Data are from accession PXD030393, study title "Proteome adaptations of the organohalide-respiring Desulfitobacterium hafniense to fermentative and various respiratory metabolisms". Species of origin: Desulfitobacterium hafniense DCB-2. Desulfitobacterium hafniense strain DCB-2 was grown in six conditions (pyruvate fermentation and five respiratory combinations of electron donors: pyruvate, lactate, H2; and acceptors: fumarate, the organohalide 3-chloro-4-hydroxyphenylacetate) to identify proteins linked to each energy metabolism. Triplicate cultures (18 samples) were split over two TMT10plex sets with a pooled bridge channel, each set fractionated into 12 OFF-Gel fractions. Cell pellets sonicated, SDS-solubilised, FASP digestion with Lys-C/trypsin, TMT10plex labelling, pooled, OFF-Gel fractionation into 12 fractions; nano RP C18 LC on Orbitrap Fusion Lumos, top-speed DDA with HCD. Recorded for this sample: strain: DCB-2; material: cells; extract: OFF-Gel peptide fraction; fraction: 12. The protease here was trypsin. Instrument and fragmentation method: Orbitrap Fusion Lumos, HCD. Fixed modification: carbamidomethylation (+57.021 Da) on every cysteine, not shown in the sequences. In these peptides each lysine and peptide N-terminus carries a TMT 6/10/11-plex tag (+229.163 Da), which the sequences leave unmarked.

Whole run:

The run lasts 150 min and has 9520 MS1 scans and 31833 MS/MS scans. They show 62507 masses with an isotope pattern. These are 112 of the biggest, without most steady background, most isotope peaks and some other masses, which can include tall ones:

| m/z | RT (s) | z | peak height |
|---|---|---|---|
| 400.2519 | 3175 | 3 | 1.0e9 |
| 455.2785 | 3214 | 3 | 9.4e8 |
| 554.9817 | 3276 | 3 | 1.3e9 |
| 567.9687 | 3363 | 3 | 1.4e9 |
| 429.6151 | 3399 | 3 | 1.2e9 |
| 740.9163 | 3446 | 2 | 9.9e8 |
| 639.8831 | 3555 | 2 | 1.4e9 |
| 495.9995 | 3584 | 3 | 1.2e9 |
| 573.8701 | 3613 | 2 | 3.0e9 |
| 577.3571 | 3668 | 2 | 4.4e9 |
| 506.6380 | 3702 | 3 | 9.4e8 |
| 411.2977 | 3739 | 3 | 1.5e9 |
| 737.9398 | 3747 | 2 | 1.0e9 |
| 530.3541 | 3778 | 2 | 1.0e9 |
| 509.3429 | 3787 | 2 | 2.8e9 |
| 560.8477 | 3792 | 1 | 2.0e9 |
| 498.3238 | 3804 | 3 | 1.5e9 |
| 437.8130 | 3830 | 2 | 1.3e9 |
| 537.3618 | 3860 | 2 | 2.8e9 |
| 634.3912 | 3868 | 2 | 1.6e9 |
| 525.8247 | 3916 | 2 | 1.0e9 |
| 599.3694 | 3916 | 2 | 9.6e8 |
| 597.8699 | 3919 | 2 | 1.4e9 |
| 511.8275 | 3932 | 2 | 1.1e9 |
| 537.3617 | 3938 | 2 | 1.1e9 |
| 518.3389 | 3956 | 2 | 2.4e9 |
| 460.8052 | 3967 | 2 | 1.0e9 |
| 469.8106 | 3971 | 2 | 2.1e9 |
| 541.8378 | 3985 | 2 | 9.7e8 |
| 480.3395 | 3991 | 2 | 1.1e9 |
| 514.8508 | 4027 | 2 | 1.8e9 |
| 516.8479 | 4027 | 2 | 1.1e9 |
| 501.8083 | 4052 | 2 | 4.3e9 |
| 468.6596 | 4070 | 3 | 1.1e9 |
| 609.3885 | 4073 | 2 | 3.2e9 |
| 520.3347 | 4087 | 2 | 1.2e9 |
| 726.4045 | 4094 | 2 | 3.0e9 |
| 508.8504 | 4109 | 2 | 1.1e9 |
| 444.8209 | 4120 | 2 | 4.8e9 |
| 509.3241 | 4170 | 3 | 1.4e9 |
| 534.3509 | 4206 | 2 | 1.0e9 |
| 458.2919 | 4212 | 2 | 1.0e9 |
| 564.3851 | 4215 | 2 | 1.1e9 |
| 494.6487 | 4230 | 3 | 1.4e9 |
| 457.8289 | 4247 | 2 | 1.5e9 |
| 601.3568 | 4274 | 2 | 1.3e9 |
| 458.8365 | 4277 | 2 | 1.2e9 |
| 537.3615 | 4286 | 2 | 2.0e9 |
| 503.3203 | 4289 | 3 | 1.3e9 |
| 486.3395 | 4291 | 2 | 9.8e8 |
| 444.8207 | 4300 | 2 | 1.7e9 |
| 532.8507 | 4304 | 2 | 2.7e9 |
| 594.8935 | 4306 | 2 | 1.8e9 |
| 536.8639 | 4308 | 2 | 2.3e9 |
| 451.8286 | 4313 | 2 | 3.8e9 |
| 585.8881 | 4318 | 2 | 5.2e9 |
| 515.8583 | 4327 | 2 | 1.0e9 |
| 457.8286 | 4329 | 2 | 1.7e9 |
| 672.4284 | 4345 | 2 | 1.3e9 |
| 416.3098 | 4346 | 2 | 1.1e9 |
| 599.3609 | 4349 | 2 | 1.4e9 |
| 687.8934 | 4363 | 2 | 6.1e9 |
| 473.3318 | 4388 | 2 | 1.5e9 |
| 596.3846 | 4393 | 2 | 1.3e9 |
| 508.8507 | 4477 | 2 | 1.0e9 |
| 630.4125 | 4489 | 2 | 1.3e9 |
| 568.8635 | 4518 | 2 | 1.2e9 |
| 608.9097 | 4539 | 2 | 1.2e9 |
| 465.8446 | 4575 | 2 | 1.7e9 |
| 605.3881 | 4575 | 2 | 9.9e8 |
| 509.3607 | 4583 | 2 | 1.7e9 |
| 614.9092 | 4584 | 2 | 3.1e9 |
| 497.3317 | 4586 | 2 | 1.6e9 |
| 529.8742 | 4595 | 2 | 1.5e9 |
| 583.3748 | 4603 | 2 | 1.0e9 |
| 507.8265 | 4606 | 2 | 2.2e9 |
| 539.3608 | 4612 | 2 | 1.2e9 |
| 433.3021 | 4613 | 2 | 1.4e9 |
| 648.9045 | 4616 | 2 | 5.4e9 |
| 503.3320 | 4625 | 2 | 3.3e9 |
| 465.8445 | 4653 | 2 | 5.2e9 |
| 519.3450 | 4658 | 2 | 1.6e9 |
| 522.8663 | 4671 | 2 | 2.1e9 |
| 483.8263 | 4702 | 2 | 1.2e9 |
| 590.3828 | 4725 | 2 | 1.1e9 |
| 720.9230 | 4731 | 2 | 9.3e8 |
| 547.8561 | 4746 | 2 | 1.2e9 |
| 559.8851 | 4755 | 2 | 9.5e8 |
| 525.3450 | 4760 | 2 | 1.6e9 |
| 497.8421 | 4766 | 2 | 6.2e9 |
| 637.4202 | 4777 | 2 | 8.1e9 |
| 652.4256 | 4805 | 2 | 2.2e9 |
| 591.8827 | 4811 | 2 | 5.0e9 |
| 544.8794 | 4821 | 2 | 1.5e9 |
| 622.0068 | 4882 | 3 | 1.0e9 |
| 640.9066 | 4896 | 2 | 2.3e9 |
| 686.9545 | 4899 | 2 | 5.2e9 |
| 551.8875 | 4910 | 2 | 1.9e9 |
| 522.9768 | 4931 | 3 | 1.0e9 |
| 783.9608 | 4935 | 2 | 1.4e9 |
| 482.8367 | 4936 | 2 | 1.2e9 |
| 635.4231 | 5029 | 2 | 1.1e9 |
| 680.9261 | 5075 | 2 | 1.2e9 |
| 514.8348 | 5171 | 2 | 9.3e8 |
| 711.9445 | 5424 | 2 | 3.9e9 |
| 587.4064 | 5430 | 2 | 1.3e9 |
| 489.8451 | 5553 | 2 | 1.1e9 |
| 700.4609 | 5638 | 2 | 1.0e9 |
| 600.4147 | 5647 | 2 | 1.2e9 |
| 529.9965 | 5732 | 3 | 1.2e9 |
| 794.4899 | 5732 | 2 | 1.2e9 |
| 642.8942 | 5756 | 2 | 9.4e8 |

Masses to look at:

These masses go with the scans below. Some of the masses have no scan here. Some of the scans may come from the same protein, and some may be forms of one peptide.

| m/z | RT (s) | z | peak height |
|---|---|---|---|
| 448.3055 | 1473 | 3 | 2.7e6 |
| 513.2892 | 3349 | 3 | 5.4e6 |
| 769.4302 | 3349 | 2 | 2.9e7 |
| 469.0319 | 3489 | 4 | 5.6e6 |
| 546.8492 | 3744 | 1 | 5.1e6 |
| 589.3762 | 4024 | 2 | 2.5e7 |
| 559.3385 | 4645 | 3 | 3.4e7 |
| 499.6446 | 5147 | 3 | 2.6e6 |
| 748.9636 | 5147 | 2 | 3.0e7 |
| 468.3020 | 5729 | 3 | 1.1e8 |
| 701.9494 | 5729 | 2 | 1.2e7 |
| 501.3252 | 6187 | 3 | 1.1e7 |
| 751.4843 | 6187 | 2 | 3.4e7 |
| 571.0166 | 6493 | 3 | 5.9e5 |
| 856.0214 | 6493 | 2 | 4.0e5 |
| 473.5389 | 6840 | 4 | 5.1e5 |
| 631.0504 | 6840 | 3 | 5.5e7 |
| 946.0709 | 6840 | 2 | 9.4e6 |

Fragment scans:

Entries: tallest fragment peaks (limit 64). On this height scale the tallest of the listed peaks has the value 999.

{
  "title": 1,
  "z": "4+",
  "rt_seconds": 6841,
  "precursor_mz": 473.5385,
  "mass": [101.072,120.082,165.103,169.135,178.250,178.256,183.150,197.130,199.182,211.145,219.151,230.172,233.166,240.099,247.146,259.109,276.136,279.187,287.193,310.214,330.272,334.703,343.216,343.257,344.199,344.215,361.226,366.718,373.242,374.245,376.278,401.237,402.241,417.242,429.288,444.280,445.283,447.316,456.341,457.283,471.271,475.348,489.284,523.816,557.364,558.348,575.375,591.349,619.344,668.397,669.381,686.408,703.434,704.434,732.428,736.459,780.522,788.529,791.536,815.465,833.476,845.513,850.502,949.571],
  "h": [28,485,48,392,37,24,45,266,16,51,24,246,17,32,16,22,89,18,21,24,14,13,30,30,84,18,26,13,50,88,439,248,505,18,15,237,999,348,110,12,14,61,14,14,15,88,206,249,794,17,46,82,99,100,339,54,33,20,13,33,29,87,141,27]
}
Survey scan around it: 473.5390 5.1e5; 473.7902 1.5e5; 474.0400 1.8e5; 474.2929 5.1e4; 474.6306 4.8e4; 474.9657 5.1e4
Assignment: GGGAFILPVFQQAK 0.99
Source protein: Band 7 protein (Dhaf_3314, B8G2I2)
Fragment annotation:
445.283 int. AFIL
619.344 b_5
120.082 imm F
376.278 y_1
169.135 int. PV-CO
447.316 y_2
732.428 b_6
197.130 int. PV
591.349 a_5
401.237 b_3
230.172 whole tag
575.375 y_3
850.502 y_5
704.434 a_6
703.434 y_4
276.136 int. FQ
374.245 int. FIL
558.348 y_3-NH3
845.513 b_7
344.199 int. PVF
686.408 y_4-NH3
211.145 int. LP
373.242 a_3
183.150 int. LP-CO
833.476 y_5-NH3
101.072 imm Q
949.571 y_6
219.151 int. VF-CO
310.214 int. LPV
287.193 b_1
417.242 y_5-NH3^2+
344.215 b_2
247.146 int. VF
557.364 y_3-H2O
523.816 y_7^2+
457.283 int. LPVF

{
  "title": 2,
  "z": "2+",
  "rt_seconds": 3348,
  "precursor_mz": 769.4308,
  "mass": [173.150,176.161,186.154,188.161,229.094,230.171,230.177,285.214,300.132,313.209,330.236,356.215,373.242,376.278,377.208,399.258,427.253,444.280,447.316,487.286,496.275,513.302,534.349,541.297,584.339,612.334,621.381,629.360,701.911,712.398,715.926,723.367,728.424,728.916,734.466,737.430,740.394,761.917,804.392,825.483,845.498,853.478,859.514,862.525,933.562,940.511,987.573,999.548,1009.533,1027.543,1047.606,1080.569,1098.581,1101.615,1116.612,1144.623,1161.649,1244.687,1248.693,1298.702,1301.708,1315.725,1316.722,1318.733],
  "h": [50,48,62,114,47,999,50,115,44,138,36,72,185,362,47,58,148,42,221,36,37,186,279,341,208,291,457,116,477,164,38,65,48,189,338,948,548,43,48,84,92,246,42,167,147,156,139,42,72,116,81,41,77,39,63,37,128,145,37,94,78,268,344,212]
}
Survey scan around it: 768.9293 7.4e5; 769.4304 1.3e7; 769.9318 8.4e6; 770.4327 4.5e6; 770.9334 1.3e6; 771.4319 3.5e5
Assignment: M[Oxidation]NNAQLSSAK 0.99
Source protein: Peptidase M42 family protein (Dhaf_2768, B8FX73)
Fragment annotation:
230.171 whole tag
737.430 precursor-CH4SO^2+
740.394 b_5-CH4SO
621.381 y_4
376.278 y_1
541.297 b_3-CH4SO
734.466 y_5
612.334 b_4-CH4SO
534.349 y_3
853.478 b_6-CH4SO
447.316 y_2
862.525 y_6
940.511 b_7-CH4SO
427.253 b_2-CH4SO
933.562 y_7
1161.649 y_9
1027.543 b_8-CH4SO
845.498 y_6-NH3
1047.606 y_8
1098.581 b_9-CH4SO
804.392 b_5
377.208 b_1
300.132 int. NNA
1144.623 y_9-NH3

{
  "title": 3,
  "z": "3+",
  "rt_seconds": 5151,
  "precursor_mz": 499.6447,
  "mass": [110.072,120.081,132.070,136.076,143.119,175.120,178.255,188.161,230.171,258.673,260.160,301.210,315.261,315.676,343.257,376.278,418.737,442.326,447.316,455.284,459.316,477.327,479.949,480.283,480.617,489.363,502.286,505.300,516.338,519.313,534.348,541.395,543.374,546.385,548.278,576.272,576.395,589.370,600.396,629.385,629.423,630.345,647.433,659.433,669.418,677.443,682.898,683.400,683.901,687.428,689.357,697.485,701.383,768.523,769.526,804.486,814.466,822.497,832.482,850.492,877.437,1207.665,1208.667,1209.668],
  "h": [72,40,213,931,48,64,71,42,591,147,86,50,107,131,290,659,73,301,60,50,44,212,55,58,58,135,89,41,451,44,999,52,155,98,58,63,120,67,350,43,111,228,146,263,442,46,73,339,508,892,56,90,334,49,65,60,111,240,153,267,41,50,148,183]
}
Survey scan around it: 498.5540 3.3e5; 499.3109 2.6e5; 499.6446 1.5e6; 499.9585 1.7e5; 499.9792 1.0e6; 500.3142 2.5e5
Assignment: IVTGSYLGTK 0.99
Source protein: Band 7 protein (Dhaf_3314, B8G2I2)
Fragment annotation:
534.348 y_3
136.076 imm Y
687.428 b_5
376.278 y_1
230.171 whole tag
516.338 y_3-H2O
669.418 b_5-H2O
600.396 b_4
442.326 b_2
343.257 b_1
850.492 b_6
659.433 a_5
822.497 a_6
477.327 y_2
543.374 b_3
832.482 b_6-H2O
258.673 y_3-H2O^2+
647.433 y_4
629.423 y_4-H2O
315.261 a_1
459.316 y_2-H2O

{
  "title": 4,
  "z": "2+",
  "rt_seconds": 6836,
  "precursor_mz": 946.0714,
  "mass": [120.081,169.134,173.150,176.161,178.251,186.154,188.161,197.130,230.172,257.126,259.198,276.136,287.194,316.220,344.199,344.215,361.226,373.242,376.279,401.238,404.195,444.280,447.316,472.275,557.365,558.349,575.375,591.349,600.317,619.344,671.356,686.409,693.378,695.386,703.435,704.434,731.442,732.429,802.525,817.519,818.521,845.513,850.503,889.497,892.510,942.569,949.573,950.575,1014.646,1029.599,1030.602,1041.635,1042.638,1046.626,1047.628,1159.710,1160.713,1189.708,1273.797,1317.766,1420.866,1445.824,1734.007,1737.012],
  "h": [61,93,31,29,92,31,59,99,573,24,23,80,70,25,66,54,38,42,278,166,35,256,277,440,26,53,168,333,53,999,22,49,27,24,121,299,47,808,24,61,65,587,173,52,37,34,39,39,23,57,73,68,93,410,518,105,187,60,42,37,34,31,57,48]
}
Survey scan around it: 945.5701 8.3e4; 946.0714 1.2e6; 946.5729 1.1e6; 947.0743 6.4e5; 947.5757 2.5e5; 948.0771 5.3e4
Same neutral mass as scan 1, in a different charge state and at about the same time. The peaks in common include scan 1's b_6, b_7, y_1, y_2, y_3, y_4, y_5 and y_6.
Assignment: GGGAFILPVFQQAK 0.99
Source protein: Band 7 protein (Dhaf_3314, B8G2I2)
Fragment annotation:
619.344 b_5
732.429 b_6
845.513 b_7
230.172 whole tag
1047.628 y_7 iso1
472.275 b_4
1046.626 y_7
591.349 a_5
704.434 a_6
376.279 y_1
447.316 y_2
444.280 a_4
850.503 y_5
575.375 y_3
401.238 b_3
703.435 y_4
1159.710 y_8
197.130 int. PV
169.134 int. PV-CO
276.136 int. FQ
1030.602 y_7-NH3 iso1
287.194 b_1
1041.635 b_9
344.199 int. PVF
818.521 a_7 iso1
817.519 a_7
120.081 imm F
1029.599 y_7-NH3
344.215 b_2
600.317 int. PVFQQ
558.349 y_3-NH3
686.409 y_4-NH3
373.242 a_3
950.575 y_6 iso1
949.573 y_6
404.195 int. FQQ
942.569 b_8
557.365 y_3-H2O
316.220 a_2
257.126 int. QQ
259.198 a_1
671.356 int. PVFQQA

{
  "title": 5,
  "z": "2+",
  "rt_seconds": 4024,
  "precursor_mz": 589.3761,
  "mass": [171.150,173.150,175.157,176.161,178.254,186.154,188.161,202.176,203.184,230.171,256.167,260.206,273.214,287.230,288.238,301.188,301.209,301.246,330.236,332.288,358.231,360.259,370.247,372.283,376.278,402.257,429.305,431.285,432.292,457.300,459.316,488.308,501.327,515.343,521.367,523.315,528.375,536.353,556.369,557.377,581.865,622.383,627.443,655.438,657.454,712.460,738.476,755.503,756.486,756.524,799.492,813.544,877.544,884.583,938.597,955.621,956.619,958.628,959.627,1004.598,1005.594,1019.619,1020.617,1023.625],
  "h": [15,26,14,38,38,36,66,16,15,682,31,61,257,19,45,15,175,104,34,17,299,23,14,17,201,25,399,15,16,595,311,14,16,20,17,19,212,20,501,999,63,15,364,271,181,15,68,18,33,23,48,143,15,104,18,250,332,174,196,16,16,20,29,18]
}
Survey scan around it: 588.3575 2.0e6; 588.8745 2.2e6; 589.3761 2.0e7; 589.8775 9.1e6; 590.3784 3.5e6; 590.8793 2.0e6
Assignment: AGVVVM[Oxidation]K 0.99
Source protein: Peptidase M42 family protein (Dhaf_2768, B8FX73)
Fragment annotation:
557.377 precursor-CH4SO^2+
230.171 whole tag
457.300 b_3
556.369 b_4
429.305 a_3
627.443 a_5
459.316 y_2-CH4SO
358.231 b_2
655.438 b_5
273.214 a_1
528.375 a_4
376.278 y_1
657.454 y_4-CH4SO
301.209 b_1
813.544 y_6-CH4SO
738.476 b_6-CH4SO
330.236 a_2
256.167 int. GVV
756.524 y_5-CH4SO
523.315 y_2
622.383 y_3
877.544 y_6

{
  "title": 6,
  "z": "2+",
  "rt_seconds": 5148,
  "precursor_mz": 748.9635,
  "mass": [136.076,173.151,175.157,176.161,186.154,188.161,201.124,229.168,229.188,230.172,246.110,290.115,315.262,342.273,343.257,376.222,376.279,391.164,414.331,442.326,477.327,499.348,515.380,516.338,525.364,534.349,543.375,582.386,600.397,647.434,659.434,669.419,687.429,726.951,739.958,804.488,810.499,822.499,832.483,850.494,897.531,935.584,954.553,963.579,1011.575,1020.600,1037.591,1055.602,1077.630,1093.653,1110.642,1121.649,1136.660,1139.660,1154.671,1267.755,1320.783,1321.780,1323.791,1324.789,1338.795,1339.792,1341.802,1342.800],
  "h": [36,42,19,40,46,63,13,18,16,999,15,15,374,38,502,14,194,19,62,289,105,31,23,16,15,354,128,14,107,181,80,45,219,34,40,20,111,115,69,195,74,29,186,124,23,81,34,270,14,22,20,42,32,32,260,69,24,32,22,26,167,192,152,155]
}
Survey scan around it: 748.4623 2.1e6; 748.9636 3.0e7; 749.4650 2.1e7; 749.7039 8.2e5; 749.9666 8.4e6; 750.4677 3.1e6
The same neutral mass as scan 3, at another charge and at about the same time. Shared peaks include scan 3's b_3, b_4, b_5, b_6, y_1, y_2, y_3 and y_4.
Assignment: IVTGSYLGTK 0.99
Source protein: Band 7 protein (Dhaf_3314, B8G2I2)
Fragment annotation:
230.172 whole tag
343.257 b_1
315.262 a_1
534.349 y_3
442.326 b_2
1055.602 y_8
1154.671 y_9
687.429 b_5
850.494 b_6
376.279 y_1
954.553 y_7
647.434 y_4
543.375 b_3
963.579 b_7
822.499 a_6
810.499 y_5
600.397 b_4
477.327 y_2
1020.600 b_8
659.434 a_5
897.531 y_6
832.483 b_6-H2O
414.331 a_2
669.419 b_5-H2O
1121.649 b_9
739.958 precursor-H2O^2+
136.076 imm Y
1037.591 y_8-H2O
1136.660 y_9-H2O
935.584 a_7
515.380 a_3
1093.653 a_9
516.338 y_3-H2O
525.364 b_3-H2O
246.110 int. TGS
582.386 b_4-H2O
201.124 int. VT

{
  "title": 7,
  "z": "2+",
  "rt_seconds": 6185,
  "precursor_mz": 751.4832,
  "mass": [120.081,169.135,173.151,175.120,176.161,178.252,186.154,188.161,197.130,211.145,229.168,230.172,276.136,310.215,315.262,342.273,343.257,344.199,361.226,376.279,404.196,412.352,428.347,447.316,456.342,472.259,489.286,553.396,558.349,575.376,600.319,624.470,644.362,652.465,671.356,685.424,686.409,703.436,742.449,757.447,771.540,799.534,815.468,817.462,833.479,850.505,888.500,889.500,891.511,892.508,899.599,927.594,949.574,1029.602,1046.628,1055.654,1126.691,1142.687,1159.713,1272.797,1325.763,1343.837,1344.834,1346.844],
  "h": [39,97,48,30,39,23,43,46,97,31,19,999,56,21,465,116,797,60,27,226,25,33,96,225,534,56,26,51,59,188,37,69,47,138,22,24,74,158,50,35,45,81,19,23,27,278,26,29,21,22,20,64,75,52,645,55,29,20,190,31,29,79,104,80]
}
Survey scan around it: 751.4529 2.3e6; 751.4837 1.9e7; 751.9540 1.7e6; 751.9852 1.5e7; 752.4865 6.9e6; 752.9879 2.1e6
Compared with scan 1, the neutral mass is about 389.17 Da lighter. The peaks in common include scan 1's y_1, y_2, y_3, y_4, y_5 and y_6. Shifted by that mass: scan 1's b_6 to 343.257 (b_1 here), b_7 to 456.342 (b_2 here).
Assignment: ILPVFQQAK 0.99
Source protein: Band 7 protein (Dhaf_3314, B8G2I2)
Fragment annotation:
230.172 whole tag
343.257 b_1
1046.628 y_7
456.342 b_2
315.262 a_1
850.505 y_5
376.279 y_1
447.316 y_2
1159.713 y_8
575.376 y_3
703.436 y_4
652.465 b_4
197.130 int. PV
169.135 int. PV-CO
428.347 a_2
799.534 b_5
949.574 y_6
686.409 y_4-NH3
624.470 a_4
927.594 b_6
344.199 int. PVF
558.349 y_3-NH3
276.136 int. FQ
472.259 int. PVFQ
1055.654 b_7
1029.602 y_7-NH3
553.396 b_3
771.540 a_5
120.081 imm F
600.319 int. PVFQQ
211.145 int. LP
1126.691 b_8
833.479 y_5-NH3
404.196 int. FQQ
685.424 y_4-H2O
671.356 int. PVFQQA
310.215 int. LPV
1142.687 y_8-NH3
899.599 a_6

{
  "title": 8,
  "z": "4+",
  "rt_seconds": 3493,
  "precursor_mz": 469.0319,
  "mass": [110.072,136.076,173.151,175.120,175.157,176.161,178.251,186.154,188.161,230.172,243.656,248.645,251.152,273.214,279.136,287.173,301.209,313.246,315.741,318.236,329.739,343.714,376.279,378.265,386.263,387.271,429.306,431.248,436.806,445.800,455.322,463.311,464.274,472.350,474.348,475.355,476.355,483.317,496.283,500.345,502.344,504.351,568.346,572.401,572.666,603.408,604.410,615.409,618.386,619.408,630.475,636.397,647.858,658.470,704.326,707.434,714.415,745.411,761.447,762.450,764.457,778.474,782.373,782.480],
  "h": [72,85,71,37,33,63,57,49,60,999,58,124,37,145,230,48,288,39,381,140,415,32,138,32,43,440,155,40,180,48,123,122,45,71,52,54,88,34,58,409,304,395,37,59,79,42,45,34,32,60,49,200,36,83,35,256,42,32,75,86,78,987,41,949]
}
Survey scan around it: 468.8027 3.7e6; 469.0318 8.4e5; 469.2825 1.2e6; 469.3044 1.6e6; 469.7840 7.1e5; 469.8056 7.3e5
Assignment: not identified

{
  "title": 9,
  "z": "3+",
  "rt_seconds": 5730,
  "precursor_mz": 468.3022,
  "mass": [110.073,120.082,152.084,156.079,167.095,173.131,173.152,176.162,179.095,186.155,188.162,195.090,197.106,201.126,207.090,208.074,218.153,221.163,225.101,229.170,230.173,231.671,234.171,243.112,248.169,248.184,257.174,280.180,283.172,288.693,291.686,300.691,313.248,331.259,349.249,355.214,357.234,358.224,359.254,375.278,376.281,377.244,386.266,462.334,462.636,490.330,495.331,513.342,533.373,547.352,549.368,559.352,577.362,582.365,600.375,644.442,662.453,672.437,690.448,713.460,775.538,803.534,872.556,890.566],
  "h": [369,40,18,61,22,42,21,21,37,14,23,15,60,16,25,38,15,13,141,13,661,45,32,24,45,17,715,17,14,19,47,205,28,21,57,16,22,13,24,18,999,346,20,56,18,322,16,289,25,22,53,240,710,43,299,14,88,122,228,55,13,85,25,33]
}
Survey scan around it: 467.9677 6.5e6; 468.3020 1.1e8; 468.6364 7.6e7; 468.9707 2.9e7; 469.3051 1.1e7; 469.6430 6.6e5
Assignment: FISLLSHK 0.99
Source protein: Band 7 protein (Dhaf_3314, B8G2I2)
Fragment annotation:
376.281 y_1
257.174 y_2^2+
577.362 b_3
230.173 whole tag
110.073 imm H
377.244 b_1
490.330 b_2
600.375 y_3
513.342 y_2
559.352 b_3-H2O
690.448 b_4
300.691 y_3^2+
225.101 int. SH
672.437 b_4-H2O
662.453 a_4
803.534 b_5
197.106 int. SH-CO
349.249 a_1
462.334 a_2
713.460 y_4
549.368 a_3
291.686 y_3-H2O^2+
582.365 y_3-H2O
173.131 int. IS-CO
120.082 imm F
890.566 b_6
872.556 b_6-H2O
207.090 int. SH-H2O
359.254 y_1-NH3
357.234 y_4^2+
495.331 y_2-H2O
201.126 int. IS
775.538 a_5

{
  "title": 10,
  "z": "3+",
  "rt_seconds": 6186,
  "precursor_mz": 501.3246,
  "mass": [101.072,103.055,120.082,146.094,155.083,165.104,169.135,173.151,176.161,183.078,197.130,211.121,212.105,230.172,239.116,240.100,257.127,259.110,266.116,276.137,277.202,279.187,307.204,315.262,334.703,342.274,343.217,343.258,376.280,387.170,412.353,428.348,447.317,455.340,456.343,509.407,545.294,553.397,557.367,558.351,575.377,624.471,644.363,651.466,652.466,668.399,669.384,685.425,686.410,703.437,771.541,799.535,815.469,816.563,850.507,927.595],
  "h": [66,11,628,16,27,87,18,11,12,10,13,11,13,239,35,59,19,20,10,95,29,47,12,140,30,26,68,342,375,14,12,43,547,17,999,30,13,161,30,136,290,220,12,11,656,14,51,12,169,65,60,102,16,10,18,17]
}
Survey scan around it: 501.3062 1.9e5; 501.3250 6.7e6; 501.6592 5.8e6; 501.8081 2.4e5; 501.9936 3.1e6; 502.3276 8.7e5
The same neutral mass as scan 7, in a different charge state and at about the same time. The peaks in common include that scan's b_4, b_5, b_6, y_1, y_2, y_3, y_4 and y_5.
Assignment: ILPVFQQAK 0.99
Source protein: Band 7 protein (Dhaf_3314, B8G2I2)
Fragment annotation:
456.343 b_2
652.466 b_4
120.082 imm F
447.317 y_2
376.280 y_1
343.258 b_1
575.377 y_3
230.172 whole tag
624.471 a_4
686.410 y_4-NH3
553.397 b_3
315.262 a_1
558.351 y_3-NH3
799.535 b_5
276.137 int. FQ
101.072 imm Q
703.437 y_4
771.541 a_5
428.348 a_2
557.367 y_3-H2O
257.127 int. QQ
169.135 int. PV-CO
850.507 y_5
927.595 b_6
197.130 int. PV
685.425 y_4-H2O

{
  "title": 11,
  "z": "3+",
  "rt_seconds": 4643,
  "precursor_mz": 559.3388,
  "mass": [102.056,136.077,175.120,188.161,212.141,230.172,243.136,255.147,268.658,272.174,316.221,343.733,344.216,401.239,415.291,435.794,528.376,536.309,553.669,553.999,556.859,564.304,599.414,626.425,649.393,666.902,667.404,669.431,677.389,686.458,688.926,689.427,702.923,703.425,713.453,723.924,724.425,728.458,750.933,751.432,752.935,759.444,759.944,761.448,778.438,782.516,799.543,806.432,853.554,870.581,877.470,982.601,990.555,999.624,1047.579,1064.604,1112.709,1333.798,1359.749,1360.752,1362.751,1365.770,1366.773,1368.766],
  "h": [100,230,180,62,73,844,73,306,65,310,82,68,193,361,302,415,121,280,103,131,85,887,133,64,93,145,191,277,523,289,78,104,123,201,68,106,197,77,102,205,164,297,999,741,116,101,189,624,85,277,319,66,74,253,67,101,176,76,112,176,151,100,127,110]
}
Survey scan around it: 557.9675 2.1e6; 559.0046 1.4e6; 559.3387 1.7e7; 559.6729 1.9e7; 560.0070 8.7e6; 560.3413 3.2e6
Assignment: NGYLEALGKPR 0.99
Source protein: Band 7 protein (Dhaf_3314, B8G2I2)
Fragment annotation:
564.304 b_3
230.172 whole tag
806.432 b_5
677.389 b_4
435.794 y_6^2+
401.239 b_2
877.470 b_6
272.174 y_2
255.147 y_2-NH3
415.291 int. GK
686.458 y_4
536.309 a_3
870.581 y_6
669.431 y_4-NH3
999.624 y_7
136.077 imm Y
703.425 b_9^2+ iso1
344.216 b_1
667.404 y_10^2+ iso1
799.543 y_5
175.120 y_1
1112.709 y_8
666.902 y_10^2+
599.414 int. ALGK
553.999 precursor-NH3^3+ iso1
702.923 b_9^2+
528.376 int. LGK
778.438 a_5
553.669 precursor-NH3^3+
782.516 y_5-NH3
102.056 imm E
649.393 a_4
556.859 y_8^2+
853.554 y_6-NH3
316.221 a_1
990.555 b_7
243.136 int. LE
343.733 y_4^2+
1047.579 b_8
982.601 y_7-NH3

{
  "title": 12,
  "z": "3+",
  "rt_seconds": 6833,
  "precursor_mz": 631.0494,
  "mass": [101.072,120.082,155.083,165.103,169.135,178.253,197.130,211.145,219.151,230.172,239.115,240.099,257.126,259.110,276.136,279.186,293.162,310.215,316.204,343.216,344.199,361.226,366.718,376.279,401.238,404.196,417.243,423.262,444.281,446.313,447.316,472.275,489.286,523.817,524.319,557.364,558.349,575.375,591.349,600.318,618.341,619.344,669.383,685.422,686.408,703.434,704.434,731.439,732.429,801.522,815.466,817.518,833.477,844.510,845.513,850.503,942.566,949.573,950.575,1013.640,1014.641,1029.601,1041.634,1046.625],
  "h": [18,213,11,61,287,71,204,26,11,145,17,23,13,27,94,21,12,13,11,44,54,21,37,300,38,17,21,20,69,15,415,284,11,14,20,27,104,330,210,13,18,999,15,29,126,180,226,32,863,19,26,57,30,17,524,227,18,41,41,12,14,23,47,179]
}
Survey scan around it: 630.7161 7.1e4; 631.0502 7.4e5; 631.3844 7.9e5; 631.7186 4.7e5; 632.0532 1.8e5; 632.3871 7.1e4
Same neutral mass as scan 1, at another charge and at about the same time. Shared peaks include scan 1's b_7, y_1, y_2, y_3, y_4, y_5, y_6 and y_7^2+.
Assignment: GGGAFILPVFQQAK 0.99
Source protein: Band 7 protein (Dhaf_3314, B8G2I2)
Fragment annotation:
619.344 b_5
732.429 b_6
845.513 b_7
447.316 y_2
575.375 y_3
376.279 y_1
169.135 int. PV-CO
472.275 b_4
850.503 y_5
704.434 a_6
120.082 imm F
591.349 a_5
197.130 int. PV
703.434 y_4
1046.625 y_7
230.172 whole tag
686.408 y_4-NH3
558.349 y_3-NH3
276.136 int. FQ
444.281 a_4
817.518 a_7
344.199 int. PVF
1041.634 b_9
950.575 y_6 iso1
949.573 y_6
401.238 b_3
833.477 y_5-NH3
685.422 y_4-H2O
557.364 y_3-H2O
211.145 int. LP
1029.601 y_7-NH3
417.243 y_5-NH3^2+
101.072 imm Q
942.566 b_8
404.196 int. FQQ
523.817 y_7^2+
1014.641 a_9 iso1
310.215 int. LPV
257.126 int. QQ
600.318 int. PVFQQ
1013.640 a_9

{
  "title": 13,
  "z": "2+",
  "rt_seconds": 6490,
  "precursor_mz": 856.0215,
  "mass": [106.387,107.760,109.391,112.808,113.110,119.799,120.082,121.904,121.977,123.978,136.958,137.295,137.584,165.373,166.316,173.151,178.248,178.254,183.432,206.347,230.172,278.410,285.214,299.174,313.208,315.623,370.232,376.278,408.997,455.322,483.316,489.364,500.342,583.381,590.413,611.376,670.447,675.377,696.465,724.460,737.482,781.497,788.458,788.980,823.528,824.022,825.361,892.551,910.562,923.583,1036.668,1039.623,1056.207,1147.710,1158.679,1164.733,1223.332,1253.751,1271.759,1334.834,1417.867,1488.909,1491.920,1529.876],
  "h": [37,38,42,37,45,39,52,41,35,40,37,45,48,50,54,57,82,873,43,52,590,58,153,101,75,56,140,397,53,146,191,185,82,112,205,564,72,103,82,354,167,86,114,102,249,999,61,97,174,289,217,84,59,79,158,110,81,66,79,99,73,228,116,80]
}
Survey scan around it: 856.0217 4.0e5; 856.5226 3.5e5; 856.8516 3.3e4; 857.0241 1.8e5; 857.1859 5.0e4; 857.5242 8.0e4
Assignment: M[Oxidation]GLQIVSFTIK 0.99
Source protein: Band 7 protein (Dhaf_3314, B8G2I2)
Fragment annotation:
824.022 precursor-CH4SO^2+
230.172 whole tag
611.376 b_4-CH4SO
376.278 y_1
724.460 b_5-CH4SO
923.583 y_6
823.528 b_6-CH4SO
1036.668 y_7
590.413 y_3
483.316 b_3-CH4SO
489.364 y_2
910.562 b_7-CH4SO
737.482 y_4
1158.679 b_9-CH4SO
370.232 b_2-CH4SO
788.458 b_5
1164.733 y_8
675.377 b_4
299.174 int. GLQ
1334.834 y_10
1147.710 y_8-NH3
1271.759 b_10-CH4SO
120.082 imm F

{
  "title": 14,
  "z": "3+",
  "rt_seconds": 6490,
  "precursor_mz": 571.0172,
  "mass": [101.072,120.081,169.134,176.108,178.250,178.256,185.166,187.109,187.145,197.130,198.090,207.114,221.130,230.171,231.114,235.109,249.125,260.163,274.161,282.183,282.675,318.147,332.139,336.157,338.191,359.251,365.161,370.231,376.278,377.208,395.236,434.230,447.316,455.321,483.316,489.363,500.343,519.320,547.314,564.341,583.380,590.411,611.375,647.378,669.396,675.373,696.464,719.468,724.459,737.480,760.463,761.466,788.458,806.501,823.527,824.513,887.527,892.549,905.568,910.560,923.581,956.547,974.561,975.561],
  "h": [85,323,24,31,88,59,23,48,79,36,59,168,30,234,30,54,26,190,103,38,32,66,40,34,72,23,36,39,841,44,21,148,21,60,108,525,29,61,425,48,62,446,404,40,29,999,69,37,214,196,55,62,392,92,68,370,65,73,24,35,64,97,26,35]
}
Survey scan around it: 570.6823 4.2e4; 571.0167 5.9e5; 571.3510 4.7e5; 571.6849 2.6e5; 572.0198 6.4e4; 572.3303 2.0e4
The same neutral mass as scan 13, in a different charge state and at about the same time. The peaks in common include scan 13's b_4, b_5, y_1, y_2, y_3, y_4 and y_6.
Assignment: M[Oxidation]GLQIVSFTIK 0.99
Source protein: Band 7 protein (Dhaf_3314, B8G2I2)
Fragment annotation:
675.373 b_4
376.278 y_1
489.363 y_2
590.411 y_3
547.314 b_3
611.375 b_4-CH4SO
788.458 b_5
824.513 y_5
120.081 imm F
230.171 whole tag
724.459 b_5-CH4SO
737.480 y_4
207.114 int. SF-CO
434.230 b_2
483.316 b_3-CH4SO
956.547 b_7-H2O
806.501 y_5-H2O
101.072 imm Q
823.527 b_6-CH4SO
318.147 int. SFT-H2O
887.527 b_6
923.581 y_6
519.320 a_3
760.463 a_5
235.109 int. SF
187.109 int. VS
377.208 b_1
647.378 a_4
370.231 b_2-CH4SO
719.468 y_4-H2O
910.560 b_7-CH4SO
336.157 int. SFT
231.114 int. FT-H2O
221.130 int. FT-CO
249.125 int. FT
974.561 b_7
905.568 y_6-H2O
359.251 y_1-NH3

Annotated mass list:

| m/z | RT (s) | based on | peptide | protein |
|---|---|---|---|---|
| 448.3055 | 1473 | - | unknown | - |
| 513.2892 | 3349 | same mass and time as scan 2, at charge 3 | M[Oxidation]NNAQLSSAK | Peptidase M42 family protein (B8FX73) |
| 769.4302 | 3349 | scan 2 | M[Oxidation]NNAQLSSAK | Peptidase M42 family protein (B8FX73) |
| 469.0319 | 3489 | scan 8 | unknown | - |
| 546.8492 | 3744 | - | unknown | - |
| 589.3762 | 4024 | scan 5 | AGVVVM[Oxidation]K | Peptidase M42 family protein (B8FX73) |
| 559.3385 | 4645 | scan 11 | NGYLEALGKPR | Band 7 protein (B8G2I2) |
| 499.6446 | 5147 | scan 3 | IVTGSYLGTK | Band 7 protein (B8G2I2) |
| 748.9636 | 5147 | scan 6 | IVTGSYLGTK | Band 7 protein (B8G2I2) |
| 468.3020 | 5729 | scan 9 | FISLLSHK | Band 7 protein (B8G2I2) |
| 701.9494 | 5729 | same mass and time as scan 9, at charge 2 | FISLLSHK | Band 7 protein (B8G2I2) |
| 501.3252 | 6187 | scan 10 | ILPVFQQAK | Band 7 protein (B8G2I2) |
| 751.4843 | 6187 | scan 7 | ILPVFQQAK | Band 7 protein (B8G2I2) |
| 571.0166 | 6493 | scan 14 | M[Oxidation]GLQIVSFTIK | Band 7 protein (B8G2I2) |
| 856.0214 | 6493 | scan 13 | M[Oxidation]GLQIVSFTIK | Band 7 protein (B8G2I2) |
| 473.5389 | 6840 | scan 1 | GGGAFILPVFQQAK | Band 7 protein (B8G2I2) |
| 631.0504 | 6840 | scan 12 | GGGAFILPVFQQAK | Band 7 protein (B8G2I2) |
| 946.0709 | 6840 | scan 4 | GGGAFILPVFQQAK | Band 7 protein (B8G2I2) |

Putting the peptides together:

- Scans 1, 3, 4, 6, 7, 9, 10, 11, 12, 13 and 14: 6 peptides of Band 7 protein (Dhaf_3314, B8G2I2). These scans cover residues 36-45, 61-82, 176-186 and 192-202 of its 495 residues.
- Scans 2 and 5: 2 peptides of Peptidase M42 family protein (Dhaf_2768, B8FX73). These scans cover residues 1-10 and 182-188 of its 353 residues.